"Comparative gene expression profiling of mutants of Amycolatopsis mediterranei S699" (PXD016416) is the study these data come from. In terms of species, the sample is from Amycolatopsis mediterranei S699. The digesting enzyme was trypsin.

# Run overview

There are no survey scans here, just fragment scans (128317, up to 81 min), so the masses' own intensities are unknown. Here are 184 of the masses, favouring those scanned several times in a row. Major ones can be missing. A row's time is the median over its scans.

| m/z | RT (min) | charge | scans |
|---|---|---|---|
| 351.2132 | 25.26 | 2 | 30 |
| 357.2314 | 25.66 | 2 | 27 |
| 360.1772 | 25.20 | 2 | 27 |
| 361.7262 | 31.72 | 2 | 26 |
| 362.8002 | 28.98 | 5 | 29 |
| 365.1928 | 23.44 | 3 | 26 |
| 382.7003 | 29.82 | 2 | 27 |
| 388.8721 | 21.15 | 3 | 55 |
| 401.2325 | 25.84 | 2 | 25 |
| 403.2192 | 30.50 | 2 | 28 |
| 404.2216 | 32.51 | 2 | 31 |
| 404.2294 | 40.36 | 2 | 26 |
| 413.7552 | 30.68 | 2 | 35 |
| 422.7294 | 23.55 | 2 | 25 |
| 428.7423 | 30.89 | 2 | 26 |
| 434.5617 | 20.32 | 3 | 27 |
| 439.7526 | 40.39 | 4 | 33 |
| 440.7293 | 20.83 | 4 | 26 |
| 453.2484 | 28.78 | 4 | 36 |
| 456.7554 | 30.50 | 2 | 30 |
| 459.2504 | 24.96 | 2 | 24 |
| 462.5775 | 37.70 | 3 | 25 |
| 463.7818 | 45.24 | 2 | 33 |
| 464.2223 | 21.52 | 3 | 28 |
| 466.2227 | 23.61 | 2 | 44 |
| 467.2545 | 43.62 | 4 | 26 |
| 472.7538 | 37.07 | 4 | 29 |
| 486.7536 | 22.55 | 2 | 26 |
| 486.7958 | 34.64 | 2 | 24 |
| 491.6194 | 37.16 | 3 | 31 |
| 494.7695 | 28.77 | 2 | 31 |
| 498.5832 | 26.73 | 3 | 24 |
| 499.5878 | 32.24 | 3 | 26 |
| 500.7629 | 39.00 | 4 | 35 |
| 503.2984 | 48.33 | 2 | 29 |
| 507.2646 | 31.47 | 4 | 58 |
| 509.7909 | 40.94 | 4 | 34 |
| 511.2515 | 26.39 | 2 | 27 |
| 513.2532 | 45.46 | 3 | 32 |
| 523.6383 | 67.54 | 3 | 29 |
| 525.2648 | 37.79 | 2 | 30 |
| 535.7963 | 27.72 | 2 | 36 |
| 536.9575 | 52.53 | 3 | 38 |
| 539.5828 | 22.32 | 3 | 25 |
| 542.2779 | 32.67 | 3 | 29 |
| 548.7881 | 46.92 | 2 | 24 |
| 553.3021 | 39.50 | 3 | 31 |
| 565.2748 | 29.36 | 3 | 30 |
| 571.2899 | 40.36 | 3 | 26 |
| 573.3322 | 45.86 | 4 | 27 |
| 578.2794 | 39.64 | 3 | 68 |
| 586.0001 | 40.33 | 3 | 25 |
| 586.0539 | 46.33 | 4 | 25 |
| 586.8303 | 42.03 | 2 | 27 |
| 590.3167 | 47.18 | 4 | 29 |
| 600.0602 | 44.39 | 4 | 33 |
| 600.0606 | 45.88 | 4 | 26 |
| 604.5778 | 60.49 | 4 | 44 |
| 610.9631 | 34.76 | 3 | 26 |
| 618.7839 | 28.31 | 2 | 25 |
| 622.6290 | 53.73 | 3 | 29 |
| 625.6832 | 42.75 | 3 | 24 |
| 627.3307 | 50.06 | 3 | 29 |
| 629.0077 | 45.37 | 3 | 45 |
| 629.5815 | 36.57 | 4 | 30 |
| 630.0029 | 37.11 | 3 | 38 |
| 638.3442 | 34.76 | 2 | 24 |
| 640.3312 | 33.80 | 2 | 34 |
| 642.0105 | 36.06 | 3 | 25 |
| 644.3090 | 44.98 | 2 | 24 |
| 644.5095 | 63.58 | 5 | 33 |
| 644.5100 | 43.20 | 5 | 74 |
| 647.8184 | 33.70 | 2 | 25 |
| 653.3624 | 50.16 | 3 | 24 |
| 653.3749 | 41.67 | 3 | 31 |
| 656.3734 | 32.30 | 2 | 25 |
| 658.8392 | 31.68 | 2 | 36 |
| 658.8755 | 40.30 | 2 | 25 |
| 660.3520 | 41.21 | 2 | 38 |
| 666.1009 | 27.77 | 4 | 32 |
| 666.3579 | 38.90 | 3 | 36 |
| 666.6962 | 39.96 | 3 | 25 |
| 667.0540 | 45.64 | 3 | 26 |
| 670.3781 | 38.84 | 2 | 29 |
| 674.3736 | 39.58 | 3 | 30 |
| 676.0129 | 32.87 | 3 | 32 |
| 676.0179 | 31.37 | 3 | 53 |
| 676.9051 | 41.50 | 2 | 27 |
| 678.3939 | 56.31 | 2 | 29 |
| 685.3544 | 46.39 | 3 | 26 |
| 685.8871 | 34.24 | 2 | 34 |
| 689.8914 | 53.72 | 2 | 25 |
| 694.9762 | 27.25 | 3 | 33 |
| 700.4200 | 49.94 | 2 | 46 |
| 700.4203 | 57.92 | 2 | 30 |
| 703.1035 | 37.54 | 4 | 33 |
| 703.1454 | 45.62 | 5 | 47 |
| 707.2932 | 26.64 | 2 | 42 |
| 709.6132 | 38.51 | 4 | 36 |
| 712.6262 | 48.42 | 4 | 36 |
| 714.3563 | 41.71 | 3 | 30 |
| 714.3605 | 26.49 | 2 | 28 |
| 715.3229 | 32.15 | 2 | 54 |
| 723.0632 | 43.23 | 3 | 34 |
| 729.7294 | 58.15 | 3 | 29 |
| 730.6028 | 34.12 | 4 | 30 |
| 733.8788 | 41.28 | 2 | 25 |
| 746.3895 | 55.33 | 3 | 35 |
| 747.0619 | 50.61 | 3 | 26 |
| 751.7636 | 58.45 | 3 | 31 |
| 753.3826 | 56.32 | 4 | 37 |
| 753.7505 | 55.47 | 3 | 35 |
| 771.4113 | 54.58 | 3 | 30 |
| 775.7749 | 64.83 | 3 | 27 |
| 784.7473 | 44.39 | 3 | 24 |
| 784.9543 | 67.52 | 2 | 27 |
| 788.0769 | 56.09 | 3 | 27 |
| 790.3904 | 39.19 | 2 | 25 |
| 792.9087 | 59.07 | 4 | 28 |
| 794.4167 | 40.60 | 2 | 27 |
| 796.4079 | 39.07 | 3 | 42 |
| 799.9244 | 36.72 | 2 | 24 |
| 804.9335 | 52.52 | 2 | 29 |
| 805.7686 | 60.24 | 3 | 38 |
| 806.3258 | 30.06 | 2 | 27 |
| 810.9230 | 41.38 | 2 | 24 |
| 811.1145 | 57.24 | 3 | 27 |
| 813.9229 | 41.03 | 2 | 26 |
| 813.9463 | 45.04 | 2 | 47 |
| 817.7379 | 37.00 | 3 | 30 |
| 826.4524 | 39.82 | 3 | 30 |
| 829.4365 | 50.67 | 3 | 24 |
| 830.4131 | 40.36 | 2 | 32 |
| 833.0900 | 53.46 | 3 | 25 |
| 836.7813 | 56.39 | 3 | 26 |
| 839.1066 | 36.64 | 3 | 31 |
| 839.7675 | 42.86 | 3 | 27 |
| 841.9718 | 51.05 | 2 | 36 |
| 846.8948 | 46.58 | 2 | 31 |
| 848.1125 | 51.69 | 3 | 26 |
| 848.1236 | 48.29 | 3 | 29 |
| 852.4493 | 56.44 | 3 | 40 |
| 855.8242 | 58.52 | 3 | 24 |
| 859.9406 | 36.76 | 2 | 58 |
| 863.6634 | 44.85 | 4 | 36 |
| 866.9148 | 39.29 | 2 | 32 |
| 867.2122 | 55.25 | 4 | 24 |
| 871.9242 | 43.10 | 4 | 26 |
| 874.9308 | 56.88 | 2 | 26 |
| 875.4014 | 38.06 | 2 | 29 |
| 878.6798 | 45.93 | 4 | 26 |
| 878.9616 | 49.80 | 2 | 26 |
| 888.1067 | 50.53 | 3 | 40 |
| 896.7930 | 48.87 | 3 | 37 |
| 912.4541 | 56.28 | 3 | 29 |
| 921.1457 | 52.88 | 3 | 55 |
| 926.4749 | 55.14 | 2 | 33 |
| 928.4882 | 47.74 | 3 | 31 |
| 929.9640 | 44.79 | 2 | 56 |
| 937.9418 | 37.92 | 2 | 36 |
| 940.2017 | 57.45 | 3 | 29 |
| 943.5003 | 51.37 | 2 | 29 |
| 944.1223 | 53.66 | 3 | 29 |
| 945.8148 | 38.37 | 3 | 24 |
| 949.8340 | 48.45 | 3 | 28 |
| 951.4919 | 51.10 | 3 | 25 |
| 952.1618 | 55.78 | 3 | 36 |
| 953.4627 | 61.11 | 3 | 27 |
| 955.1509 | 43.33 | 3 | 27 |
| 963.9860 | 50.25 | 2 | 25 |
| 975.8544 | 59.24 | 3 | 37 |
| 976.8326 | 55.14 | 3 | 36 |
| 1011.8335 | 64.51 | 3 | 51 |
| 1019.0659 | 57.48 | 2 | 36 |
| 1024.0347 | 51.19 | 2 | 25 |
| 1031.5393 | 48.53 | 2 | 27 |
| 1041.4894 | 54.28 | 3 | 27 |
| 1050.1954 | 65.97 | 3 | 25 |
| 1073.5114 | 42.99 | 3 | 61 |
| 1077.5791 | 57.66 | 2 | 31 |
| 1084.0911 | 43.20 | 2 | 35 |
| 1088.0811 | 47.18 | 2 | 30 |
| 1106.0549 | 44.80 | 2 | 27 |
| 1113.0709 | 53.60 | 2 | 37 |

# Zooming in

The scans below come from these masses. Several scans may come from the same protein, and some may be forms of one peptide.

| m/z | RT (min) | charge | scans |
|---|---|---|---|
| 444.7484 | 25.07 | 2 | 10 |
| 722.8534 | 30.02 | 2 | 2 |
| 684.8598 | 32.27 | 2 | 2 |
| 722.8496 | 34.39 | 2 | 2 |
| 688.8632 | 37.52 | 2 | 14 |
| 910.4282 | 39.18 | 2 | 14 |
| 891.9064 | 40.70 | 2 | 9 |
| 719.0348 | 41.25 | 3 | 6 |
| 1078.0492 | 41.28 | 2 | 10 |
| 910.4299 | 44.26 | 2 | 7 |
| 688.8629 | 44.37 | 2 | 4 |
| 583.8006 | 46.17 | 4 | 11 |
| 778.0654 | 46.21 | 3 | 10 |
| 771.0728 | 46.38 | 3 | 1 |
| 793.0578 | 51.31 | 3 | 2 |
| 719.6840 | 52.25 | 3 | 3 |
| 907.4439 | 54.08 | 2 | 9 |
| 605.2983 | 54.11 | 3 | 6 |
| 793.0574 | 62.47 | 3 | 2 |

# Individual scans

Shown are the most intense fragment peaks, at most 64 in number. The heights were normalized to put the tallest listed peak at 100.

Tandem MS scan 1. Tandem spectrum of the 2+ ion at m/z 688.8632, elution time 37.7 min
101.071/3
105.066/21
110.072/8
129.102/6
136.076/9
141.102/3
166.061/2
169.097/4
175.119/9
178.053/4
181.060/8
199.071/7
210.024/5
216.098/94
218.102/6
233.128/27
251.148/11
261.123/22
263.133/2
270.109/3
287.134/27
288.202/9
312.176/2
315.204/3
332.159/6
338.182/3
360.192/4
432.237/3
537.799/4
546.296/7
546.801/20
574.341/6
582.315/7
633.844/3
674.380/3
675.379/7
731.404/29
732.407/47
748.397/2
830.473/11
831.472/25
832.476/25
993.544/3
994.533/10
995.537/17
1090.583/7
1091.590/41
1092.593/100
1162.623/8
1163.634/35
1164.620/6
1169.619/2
First choice: SQAPYVGTGVELR (firm)
Fragment matches: 101.071 (Q immonium); 136.076 (Y immonium); 175.119 (y1); 199.071 (b2-NH3); 216.098 (b2); 270.109 (b3-NH3); 287.134 (b3); 288.202 (y2); 332.159 (internal-APY); 360.192 (internal-PYV); 674.380 (y6); 731.404 (y7); 830.473 (y8); 993.544 (y9); 1090.583 (y10)

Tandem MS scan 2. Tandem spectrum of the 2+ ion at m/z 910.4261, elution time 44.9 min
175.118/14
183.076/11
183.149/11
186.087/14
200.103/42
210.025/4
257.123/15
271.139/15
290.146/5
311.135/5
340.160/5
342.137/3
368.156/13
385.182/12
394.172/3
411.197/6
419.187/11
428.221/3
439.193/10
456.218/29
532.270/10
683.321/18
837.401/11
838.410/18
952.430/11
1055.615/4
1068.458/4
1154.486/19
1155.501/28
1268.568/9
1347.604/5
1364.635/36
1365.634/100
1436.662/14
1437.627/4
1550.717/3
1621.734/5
First choice: AQANAPISDDGTFIEDR (firm)
Fragment matches: 175.118 (y1); 183.076 (b2-NH3); 186.087 (internal-AN); 200.103 (b2); 257.123 (internal-ANA); 271.139 (b3); 290.146 (y2); 368.156 (b4-NH3); 385.182 (b4); 419.187 (y3); 428.221 (a5); 439.193 (b5-NH3); 456.218 (b5); 532.270 (y4); 837.401 (y7); 952.430 (y8); 1154.486 (y10); 1347.604 (y12-NH3); 1364.635 (y12)

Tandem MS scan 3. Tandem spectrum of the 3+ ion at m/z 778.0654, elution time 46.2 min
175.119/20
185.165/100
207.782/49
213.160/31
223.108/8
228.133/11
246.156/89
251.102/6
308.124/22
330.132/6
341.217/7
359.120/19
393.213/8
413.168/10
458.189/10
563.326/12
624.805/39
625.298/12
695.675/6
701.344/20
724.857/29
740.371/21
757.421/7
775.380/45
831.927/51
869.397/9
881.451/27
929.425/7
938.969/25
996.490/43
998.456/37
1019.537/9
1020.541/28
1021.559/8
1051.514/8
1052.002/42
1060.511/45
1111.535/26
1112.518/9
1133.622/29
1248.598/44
First choice: LVQDDVLTSIHIEEHEIDAR (firm)
Fragment matches: 175.119 (y1); 185.165 (a2); 213.160 (b2); 228.133 (internal-VQ); 246.156 (y2); 330.132 (internal-DDV); 341.217 (b3); 359.120 (internal-QDD); 458.189 (internal-VQDD); 624.805 (y10^2+); 724.857 (y12^2+); 740.371 (y6); 775.380 (y13^2+); 831.927 (y14^2+); 869.397 (y7); 881.451 (y15^2+); 938.969 (y16^2+); 996.490 (y17^2+); 998.456 (y8); 1051.514 (y18-H2O^2+); 1052.002 (y18-NH3^2+); 1060.511 (y18^2+); 1111.535 (y9); 1248.598 (y10)

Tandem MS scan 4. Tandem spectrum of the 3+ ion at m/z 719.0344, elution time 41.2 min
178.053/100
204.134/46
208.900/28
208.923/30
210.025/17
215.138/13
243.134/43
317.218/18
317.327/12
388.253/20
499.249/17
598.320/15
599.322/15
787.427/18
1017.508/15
First choice: IEAGQVIADGPSTENGEVALGK (good)
Fragment matches: 204.134 (y2); 215.138 (a2); 243.134 (b2); 317.218 (y3); 388.253 (y4); 499.249 (b5); 598.320 (b6); 787.427 (y8); 1017.508 (y10)

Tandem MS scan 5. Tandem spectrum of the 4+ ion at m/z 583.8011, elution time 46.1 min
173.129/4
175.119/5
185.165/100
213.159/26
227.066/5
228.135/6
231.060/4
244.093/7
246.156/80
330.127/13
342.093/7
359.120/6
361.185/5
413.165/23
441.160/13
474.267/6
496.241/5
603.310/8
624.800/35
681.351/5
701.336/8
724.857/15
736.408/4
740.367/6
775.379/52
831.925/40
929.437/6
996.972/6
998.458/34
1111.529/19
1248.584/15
Same neutral mass as scan 3, in a different charge state and at about the same time. The peaks in common include scan 3's y6, y8, y9, y10, y10^2+, y12^2+, y13^2+ and y14^2+.
First choice: LVQDDVLTSIHIEEHEIDAR (firm)
Fragment matches: 175.119 (y1); 185.165 (a2); 213.159 (b2); 228.135 (internal-VQ); 231.060 (internal-DD); 244.093 (internal-QD); 246.156 (y2); 330.127 (internal-DDV); 359.120 (internal-QDD); 361.185 (y3); 474.267 (y4); 603.310 (y5); 624.800 (y10^2+); 681.351 (y11^2+); 724.857 (y12^2+); 740.367 (y6); 775.379 (y13^2+); 831.925 (y14^2+); 998.458 (y8); 1111.529 (y9); 1248.584 (y10)

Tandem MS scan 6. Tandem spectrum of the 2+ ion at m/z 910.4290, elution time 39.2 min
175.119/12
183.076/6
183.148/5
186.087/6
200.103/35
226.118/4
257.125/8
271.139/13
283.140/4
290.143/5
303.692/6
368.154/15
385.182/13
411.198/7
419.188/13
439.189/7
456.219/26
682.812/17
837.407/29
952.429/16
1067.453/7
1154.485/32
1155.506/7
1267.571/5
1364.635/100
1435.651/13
Same precursor as scan 2, but 6 min earlier. Recurring here: that scan's b5, y1, y2, y3, y7, y8, y10 and y12.
First choice: AQANAPISDDGTFIEDR (firm)
Fragment matches: 175.119 (y1); 183.076 (b2-NH3); 186.087 (internal-AN); 200.103 (b2); 257.125 (internal-ANA); 271.139 (b3); 283.140 (internal-NAP); 290.143 (y2); 368.154 (b4-NH3); 385.182 (b4); 419.188 (y3); 439.189 (b5-NH3); 456.219 (b5); 682.812 (y12^2+); 837.407 (y7); 952.429 (y8); 1067.453 (y9); 1154.485 (y10); 1267.571 (y11); 1364.635 (y12); 1435.651 (y13)

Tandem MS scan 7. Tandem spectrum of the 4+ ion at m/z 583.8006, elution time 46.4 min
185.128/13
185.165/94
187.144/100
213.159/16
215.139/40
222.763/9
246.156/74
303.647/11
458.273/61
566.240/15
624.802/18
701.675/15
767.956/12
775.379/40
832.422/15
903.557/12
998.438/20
Same neutral mass as scan 3, at another charge and at about the same time. The peaks in common include that scan's b2, y2, y10^2+ and y13^2+.
First choice: LVQDDVLTSIHIEEHEIDAR (good)
Fragment matches: 185.165 (a2); 187.144 (internal-LT-CO); 213.159 (b2); 215.139 (internal-LT); 246.156 (y2); 624.802 (y10^2+); 775.379 (y13^2+)

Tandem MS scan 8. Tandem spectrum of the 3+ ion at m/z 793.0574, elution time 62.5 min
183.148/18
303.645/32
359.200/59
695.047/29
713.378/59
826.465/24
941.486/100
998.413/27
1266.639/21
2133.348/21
First choice: KGGEVELIDPLDIDYM[Oxidation]DVSPR (good)
Fragment matches: 359.200 (y3); 713.378 (b7); 826.465 (b8); 941.486 (b9); 998.413 (y8); 1266.639 (b12)

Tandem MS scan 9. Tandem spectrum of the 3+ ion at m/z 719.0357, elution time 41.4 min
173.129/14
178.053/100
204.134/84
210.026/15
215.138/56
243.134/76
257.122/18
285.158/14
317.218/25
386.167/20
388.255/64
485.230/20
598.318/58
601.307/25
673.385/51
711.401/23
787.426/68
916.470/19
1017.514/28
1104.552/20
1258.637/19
The same precursor as scan 4 and at about the same time. Shared peaks include scan 4's b2, b6, y2, y3, y4, y8 and y10.
First choice: IEAGQVIADGPSTENGEVALGK (firm)
Fragment matches: 204.134 (y2); 215.138 (a2); 243.134 (b2); 257.122 (internal-AGQ); 317.218 (y3); 386.167 (internal-EAGQ); 388.255 (y4); 598.318 (b6); 601.307 (y12^2+); 673.385 (y7); 711.401 (b7); 787.426 (y8); 916.470 (y9); 1017.514 (y10); 1104.552 (y11); 1258.637 (y13)

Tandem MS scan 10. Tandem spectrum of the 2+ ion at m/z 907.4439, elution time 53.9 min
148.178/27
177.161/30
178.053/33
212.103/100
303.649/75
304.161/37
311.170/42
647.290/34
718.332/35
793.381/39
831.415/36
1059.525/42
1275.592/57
First choice: DIPNVSEEVLADLDER (good)
Fragment matches: 212.103 (internal-PN); 304.161 (y2); 311.170 (internal-PNV); 647.290 (y5); 718.332 (y6); 793.381 (y14^2+); 831.415 (y7); 1059.525 (y9); 1275.592 (y11)

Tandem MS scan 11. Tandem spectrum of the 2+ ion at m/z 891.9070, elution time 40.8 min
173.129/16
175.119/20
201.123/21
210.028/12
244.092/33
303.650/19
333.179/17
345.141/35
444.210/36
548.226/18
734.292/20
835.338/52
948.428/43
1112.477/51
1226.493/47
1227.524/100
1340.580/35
First choice: VTDQIDYLTADEEDR (firm)
Fragment matches: 173.129 (a2); 175.119 (y1); 201.123 (b2); 244.092 (internal-DQ); 345.141 (internal-TDQ); 444.210 (b4); 548.226 (y4); 734.292 (y6); 835.338 (y7); 948.428 (y8); 1226.493 (y10)

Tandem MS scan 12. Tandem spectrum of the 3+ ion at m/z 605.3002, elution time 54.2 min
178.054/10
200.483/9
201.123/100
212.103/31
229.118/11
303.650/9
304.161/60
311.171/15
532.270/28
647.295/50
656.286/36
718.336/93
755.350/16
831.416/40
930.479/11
The same neutral mass as scan 10, at another charge and at about the same time. Recurring here: scan 10's y2, y5, y6 and y7.
First choice: DIPNVSEEVLADLDER (firm)
Fragment matches: 201.123 (a2); 212.103 (internal-PN); 229.118 (b2); 304.161 (y2); 311.171 (internal-PNV); 532.270 (y4); 647.295 (y5); 656.286 (internal-PNVSEE); 718.336 (y6); 755.350 (b7); 831.416 (y7); 930.479 (y8)

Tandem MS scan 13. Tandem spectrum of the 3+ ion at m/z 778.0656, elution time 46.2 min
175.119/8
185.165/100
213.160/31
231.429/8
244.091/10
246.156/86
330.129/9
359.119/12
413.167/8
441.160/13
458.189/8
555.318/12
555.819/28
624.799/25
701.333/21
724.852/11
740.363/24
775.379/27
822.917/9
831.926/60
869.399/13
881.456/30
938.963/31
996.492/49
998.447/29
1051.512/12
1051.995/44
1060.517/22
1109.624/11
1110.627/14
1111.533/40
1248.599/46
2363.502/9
Same neutral mass as scan 5, at another charge and at about the same time. The peaks in common include scan 5's y6, y8, y9, y10, y10^2+, y12^2+, y13^2+ and y14^2+.
First choice: LVQDDVLTSIHIEEHEIDAR (firm)
Fragment matches: 175.119 (y1); 185.165 (a2); 213.160 (b2); 244.091 (internal-QD); 246.156 (y2); 330.129 (internal-DDV); 359.119 (internal-QDD); 458.189 (internal-VQDD); 624.799 (y10^2+); 724.852 (y12^2+); 740.363 (y6); 775.379 (y13^2+); 822.917 (y14-H2O^2+); 831.926 (y14^2+); 869.399 (y7); 881.456 (y15^2+); 938.963 (y16^2+); 996.492 (y17^2+); 998.447 (y8); 1051.512 (y18-H2O^2+); 1051.995 (y18-NH3^2+); 1060.517 (y18^2+); 1111.533 (y9); 1248.599 (y10)

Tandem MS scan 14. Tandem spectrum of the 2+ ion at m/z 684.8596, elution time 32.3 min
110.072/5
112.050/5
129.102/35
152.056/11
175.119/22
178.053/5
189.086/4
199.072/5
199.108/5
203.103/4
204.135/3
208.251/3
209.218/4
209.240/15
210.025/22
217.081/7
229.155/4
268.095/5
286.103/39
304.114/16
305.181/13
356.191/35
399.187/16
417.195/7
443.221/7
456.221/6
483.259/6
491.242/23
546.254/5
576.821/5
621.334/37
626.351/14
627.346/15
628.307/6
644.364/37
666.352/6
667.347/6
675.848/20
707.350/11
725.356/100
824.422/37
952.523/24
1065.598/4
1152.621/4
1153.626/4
First choice: DTSLKVPHGETGK (firm)
Fragment matches: 110.072 (H immonium); 129.102 (y1-H2O); 189.086 (a2); 199.072 (b2-H2O); 204.135 (y2); 217.081 (b2); 286.103 (b3-H2O); 304.114 (b3); 305.181 (y3); 399.187 (b4-H2O); 417.195 (b4); 491.242 (y5); 576.821 (y11^2+); 626.351 (b6-H2O); 627.346 (y12^2+); 628.307 (y6); 644.364 (b6); 675.848 (prec-H2O^2+); 707.350 (y7-H2O); 725.356 (y7); 824.422 (y8); 952.523 (y9); 1065.598 (y10); 1152.621 (y11); 1153.626 (y11 13C)

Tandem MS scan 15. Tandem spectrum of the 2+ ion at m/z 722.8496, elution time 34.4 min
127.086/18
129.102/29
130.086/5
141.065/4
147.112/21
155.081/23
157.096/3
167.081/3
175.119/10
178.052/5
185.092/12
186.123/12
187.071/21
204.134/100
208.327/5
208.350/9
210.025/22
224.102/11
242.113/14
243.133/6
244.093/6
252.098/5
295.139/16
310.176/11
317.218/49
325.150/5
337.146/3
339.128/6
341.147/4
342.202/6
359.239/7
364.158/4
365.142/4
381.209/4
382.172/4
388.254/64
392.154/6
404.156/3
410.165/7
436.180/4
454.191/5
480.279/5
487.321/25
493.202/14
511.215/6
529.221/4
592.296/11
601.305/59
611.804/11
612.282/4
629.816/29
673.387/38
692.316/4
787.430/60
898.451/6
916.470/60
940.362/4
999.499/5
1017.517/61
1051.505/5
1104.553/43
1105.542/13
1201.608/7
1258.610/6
Compared with scan 4, this peptide measures about 710.40 Da lighter. The peaks in common include that scan's y2, y3, y4, y8 and y10.
First choice: ADGPSTENGEVALGK (firm)
Fragment matches: 127.086 (internal-GP-CO); 129.102 (y1-H2O); 130.086 (y1-NH3); 147.112 (y1); 155.081 (internal-GP); 157.096 (internal-PS-CO); 167.081 (internal-PS-H2O); 185.092 (internal-PS); 186.123 (y2-H2O); 187.071 (b2); 204.134 (y2); 224.102 (internal-GPS-H2O); 242.113 (internal-GPS); 244.093 (b3); 317.218 (y3); 341.147 (b4); 388.254 (y4); 410.165 (b5-H2O); 487.321 (y5); 511.215 (b6-H2O); 529.221 (b6); 592.296 (y12-H2O^2+); 601.305 (y12^2+); 629.816 (y13^2+); 673.387 (y7); 787.430 (y8); 898.451 (y9-H2O); 916.470 (y9); 940.362 (b10-H2O); 999.499 (y10-H2O); 1017.517 (y10); 1104.553 (y11); 1201.608 (y12); 1258.610 (y13)

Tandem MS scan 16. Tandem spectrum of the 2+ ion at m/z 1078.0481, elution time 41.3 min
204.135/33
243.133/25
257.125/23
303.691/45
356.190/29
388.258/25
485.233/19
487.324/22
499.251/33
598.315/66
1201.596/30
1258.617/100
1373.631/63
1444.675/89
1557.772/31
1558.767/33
Same neutral mass as scan 4, at another charge and at about the same time. Shared peaks include that scan's b2, b5, b6, y2 and y4.
First choice: IEAGQVIADGPSTENGEVALGK (good)
Fragment matches: 204.135 (y2); 243.133 (b2); 257.125 (internal-AGQ); 356.190 (internal-AGQV); 388.258 (y4); 487.324 (y5); 499.251 (b5); 598.315 (b6); 1201.596 (y12); 1258.617 (y13); 1373.631 (y14); 1444.675 (y15); 1557.772 (y16); 1558.767 (y16 13C)

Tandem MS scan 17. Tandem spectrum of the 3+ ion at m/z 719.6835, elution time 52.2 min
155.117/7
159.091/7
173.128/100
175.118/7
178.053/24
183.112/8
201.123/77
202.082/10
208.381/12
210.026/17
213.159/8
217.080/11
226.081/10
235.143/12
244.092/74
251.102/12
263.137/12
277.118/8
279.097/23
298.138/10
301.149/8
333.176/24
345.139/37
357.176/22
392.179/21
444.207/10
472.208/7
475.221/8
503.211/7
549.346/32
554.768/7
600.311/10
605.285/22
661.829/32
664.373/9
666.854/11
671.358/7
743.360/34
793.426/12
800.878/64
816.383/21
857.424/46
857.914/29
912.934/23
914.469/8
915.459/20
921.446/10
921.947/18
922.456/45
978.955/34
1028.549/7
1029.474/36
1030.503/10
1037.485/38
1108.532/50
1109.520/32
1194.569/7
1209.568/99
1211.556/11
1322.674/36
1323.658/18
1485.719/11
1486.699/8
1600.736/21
Relative to scan 11, this peptide measures about 374.23 Da heavier. The peaks in common include that scan's b2 and b4. Moved by the same mass: scan 11's y1 to 549.346 (y4 here), y4 to 922.456 (y7 here), y6 to 1108.532 (y9 here), y7 to 1209.568 (y10 here), y8 to 1322.674 (y11 here).
First choice: VTDQIDYLTADEEDRFVK (firm)
Fragment matches: 173.128 (a2); 183.112 (b2-H2O); 201.123 (b2); 217.080 (internal-TD); 244.092 (internal-DQ); 251.102 (internal-DY-CO); 279.097 (internal-DY); 298.138 (b3-H2O); 345.139 (internal-TDQ); 357.176 (internal-DQI); 392.179 (internal-IDY); 444.207 (b4); 549.346 (y4); 554.768 (y9^2+); 605.285 (y10^2+); 661.829 (y11^2+); 664.373 (y5); 743.360 (y12^2+); 793.426 (y6); 800.878 (y13^2+); 857.424 (y14^2+); 912.934 (y15-NH3^2+); 921.446 (y15^2+); 921.947 (y15^2+ 13C); 922.456 (y7); 978.955 (y16^2+); 1029.474 (y17^2+); 1037.485 (y8); 1108.532 (y9); 1209.568 (y10); 1322.674 (y11); 1485.719 (y12); 1600.736 (y13)

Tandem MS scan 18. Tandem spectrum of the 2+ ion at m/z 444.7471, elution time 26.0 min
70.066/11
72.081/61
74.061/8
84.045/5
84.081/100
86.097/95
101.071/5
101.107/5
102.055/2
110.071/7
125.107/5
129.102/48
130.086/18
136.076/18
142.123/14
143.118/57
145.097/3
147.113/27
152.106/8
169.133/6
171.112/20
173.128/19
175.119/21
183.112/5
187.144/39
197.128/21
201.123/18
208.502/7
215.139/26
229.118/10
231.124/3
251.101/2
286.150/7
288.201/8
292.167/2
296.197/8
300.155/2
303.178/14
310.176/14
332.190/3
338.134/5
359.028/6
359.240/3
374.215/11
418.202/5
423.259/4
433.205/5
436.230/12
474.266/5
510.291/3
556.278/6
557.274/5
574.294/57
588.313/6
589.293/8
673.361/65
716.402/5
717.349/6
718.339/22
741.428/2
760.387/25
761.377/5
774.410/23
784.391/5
First choice: KSYSLYK (firm)
Fragment matches: 84.081 (K-NH3 immonium); 86.097 (L/I immonium); 101.107 (a1); 129.102 (y1-H2O); 130.086 (y1-NH3); 136.076 (Y immonium); 147.113 (y1); 292.167 (y2-H2O); 310.176 (y2); 338.134 (internal-SYS); 423.259 (y3); 436.230 (prec-NH3^2+); 510.291 (y4); 673.361 (y5); 760.387 (y6)

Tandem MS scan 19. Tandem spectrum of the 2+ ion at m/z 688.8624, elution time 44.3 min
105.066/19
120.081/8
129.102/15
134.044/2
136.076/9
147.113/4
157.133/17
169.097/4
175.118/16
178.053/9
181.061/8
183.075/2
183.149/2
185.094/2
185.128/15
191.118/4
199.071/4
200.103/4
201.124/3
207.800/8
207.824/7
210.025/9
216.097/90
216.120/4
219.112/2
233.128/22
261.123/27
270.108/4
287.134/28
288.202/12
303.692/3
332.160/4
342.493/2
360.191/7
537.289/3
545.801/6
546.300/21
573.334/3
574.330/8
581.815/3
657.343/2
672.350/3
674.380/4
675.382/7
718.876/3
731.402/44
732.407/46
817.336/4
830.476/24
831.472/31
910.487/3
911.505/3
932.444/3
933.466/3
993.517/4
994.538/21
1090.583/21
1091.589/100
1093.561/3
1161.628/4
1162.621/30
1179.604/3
The same precursor as scan 1, but 7 min later. The peaks in common include that scan's b2, b3, y1, y2, y6, y7, y8 and y10.
First choice: SQAPYVGTGVELR (firm)
Fragment matches: 136.076 (Y immonium); 175.118 (y1); 199.071 (b2-NH3); 216.097 (b2); 270.108 (b3-NH3); 287.134 (b3); 288.202 (y2); 332.160 (internal-APY); 360.191 (internal-PYV); 537.289 (y10-NH3^2+); 545.801 (y10^2+); 573.334 (y5); 674.380 (y6); 731.402 (y7); 830.476 (y8); 1090.583 (y10); 1161.628 (y11)

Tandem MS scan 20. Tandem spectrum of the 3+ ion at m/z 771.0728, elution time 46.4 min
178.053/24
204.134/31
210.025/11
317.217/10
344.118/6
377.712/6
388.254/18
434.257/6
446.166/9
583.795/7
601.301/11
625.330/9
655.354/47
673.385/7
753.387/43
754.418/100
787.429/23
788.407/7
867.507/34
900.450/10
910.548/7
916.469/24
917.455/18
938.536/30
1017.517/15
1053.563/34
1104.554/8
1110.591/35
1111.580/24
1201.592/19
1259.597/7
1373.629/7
Against scan 9, this peptide measures about 156.11 Da heavier. The peaks in common include scan 9's y3, y4, y7, y8, y9, y10, y11 and y12^2+. Moved by the same mass: scan 9's b6 to 754.418 (b7 here), b7 to 867.507 (b8 here).
First choice: RIEAGQVIADGPSTENGEVALGK (good)
Fragment matches: 204.134 (y2); 317.217 (y3); 377.712 (b7^2+); 388.254 (y4); 434.257 (b8^2+); 601.301 (y12^2+); 655.354 (b6); 673.385 (y7); 754.418 (b7); 787.429 (y8); 867.507 (b8); 910.548 (a9); 916.469 (y9); 938.536 (b9); 1017.517 (y10); 1053.563 (b10); 1104.554 (y11); 1110.591 (b11); 1201.592 (y12); 1373.629 (y14)

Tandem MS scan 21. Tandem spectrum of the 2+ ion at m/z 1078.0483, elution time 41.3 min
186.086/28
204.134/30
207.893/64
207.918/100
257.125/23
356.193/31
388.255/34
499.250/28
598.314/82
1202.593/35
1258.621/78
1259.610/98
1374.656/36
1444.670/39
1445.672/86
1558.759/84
Same precursor as scan 16 and at about the same time. Recurring here: that scan's b5, b6, y2, y4, y13 and y15.
First choice: IEAGQVIADGPSTENGEVALGK (good)
Fragment matches: 204.134 (y2); 257.125 (internal-AGQ); 356.193 (internal-AGQV); 388.255 (y4); 499.250 (b5); 598.314 (b6); 1258.621 (y13); 1444.670 (y15)

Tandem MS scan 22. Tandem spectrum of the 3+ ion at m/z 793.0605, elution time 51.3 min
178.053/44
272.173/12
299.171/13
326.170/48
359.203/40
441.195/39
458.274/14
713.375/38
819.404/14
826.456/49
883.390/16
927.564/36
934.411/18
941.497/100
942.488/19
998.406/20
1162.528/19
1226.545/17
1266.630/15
Same precursor as scan 8, but 11 min earlier. The peaks in common include that scan's b7, b8, b9, y3 and y8.
First choice: KGGEVELIDPLDIDYM[Oxidation]DVSPR (good)
Fragment matches: 272.173 (y2); 326.170 (internal-IDP); 359.203 (y3); 441.195 (internal-DPLD); 458.274 (y4); 713.375 (b7); 826.456 (b8); 883.390 (y7); 941.497 (b9); 998.406 (y8); 1162.528 (y10-CH4SO); 1226.545 (y10)

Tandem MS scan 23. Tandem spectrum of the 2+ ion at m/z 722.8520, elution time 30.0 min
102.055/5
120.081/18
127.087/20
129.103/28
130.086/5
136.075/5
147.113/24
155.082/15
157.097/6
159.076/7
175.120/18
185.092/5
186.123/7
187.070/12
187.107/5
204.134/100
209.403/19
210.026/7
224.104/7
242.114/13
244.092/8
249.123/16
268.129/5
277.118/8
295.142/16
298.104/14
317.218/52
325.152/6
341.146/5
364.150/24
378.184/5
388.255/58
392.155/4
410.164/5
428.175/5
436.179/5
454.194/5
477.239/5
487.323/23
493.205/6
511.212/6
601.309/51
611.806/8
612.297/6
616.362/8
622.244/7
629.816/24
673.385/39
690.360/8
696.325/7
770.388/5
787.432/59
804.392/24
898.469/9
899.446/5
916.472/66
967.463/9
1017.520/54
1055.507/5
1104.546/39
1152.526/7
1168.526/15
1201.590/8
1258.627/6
Same precursor as scan 15, but 4 min earlier. The peaks in common include that scan's y8, y9, y10, y11, y12, y12^2+, y13 and y13^2+.
First choice: ADGPSTENGEVALGK (firm)
Fragment matches: 102.055 (E immonium); 127.087 (internal-GP-CO); 129.103 (y1-H2O); 130.086 (y1-NH3); 147.113 (y1); 155.082 (internal-GP); 157.097 (internal-PS-CO); 159.076 (a2); 185.092 (internal-PS); 186.123 (y2-H2O); 187.070 (b2); 187.107 (y2-NH3); 204.134 (y2); 224.104 (internal-GPS-H2O); 242.114 (internal-GPS); 244.092 (b3); 317.218 (y3); 341.146 (b4); 388.255 (y4); 410.164 (b5-H2O); 428.175 (b5); 487.323 (y5); 511.212 (b6-H2O); 601.309 (y12^2+); 616.362 (y6); 629.816 (y13^2+); 673.385 (y7); 787.432 (y8); 898.469 (y9-H2O); 899.446 (y9-NH3); 916.472 (y9); 1017.520 (y10); 1104.546 (y11); 1201.590 (y12); 1258.627 (y13)

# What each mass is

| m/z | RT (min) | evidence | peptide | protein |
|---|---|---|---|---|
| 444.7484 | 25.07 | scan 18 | KSYSLYK | rpoB |
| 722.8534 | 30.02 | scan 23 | ADGPSTENGEVALGK | rpoB |
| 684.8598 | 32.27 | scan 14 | DTSLKVPHGETGK | rpoB |
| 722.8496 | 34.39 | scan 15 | ADGPSTENGEVALGK | rpoB |
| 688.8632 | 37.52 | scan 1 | SQAPYVGTGVELR | rpoB |
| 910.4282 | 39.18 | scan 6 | AQANAPISDDGTFIEDR | rpoB |
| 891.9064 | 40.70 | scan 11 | VTDQIDYLTADEEDR | rpoB |
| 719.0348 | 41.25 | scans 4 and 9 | IEAGQVIADGPSTENGEVALGK | rpoB |
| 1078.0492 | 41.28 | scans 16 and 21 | IEAGQVIADGPSTENGEVALGK | rpoB |
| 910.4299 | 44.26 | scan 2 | AQANAPISDDGTFIEDR | rpoB |
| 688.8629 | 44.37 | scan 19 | SQAPYVGTGVELR | rpoB |
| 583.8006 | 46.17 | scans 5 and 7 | LVQDDVLTSIHIEEHEIDAR | rpoB |
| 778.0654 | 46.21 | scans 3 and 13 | LVQDDVLTSIHIEEHEIDAR | rpoB |
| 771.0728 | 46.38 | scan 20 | RIEAGQVIADGPSTENGEVALGK | rpoB |
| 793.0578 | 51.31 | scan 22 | KGGEVELIDPLDIDYM[Oxidation]DVSPR | rpoB |
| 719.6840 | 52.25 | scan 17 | VTDQIDYLTADEEDRFVK | rpoB |
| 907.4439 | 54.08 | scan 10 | DIPNVSEEVLADLDER | rpoB |
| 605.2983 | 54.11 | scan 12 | DIPNVSEEVLADLDER | rpoB |
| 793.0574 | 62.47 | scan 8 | KGGEVELIDPLDIDYM[Oxidation]DVSPR | rpoB |

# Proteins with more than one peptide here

- Scans 1, 2, 3, 4, 5, 6, 7, 8, 9, 10, 11, 12, 13, 14, 15, 16, 17, 18, 19, 20, 21, 22 and 23: 12 peptides of DNA-directed RNA polymerase subunit beta (rpoB, Q9L637). These scans cover residues 515-549, 555-575, 612-624, 659-665, 686-708, 732-751, 763-778 and 825-837 of its 1167 residues.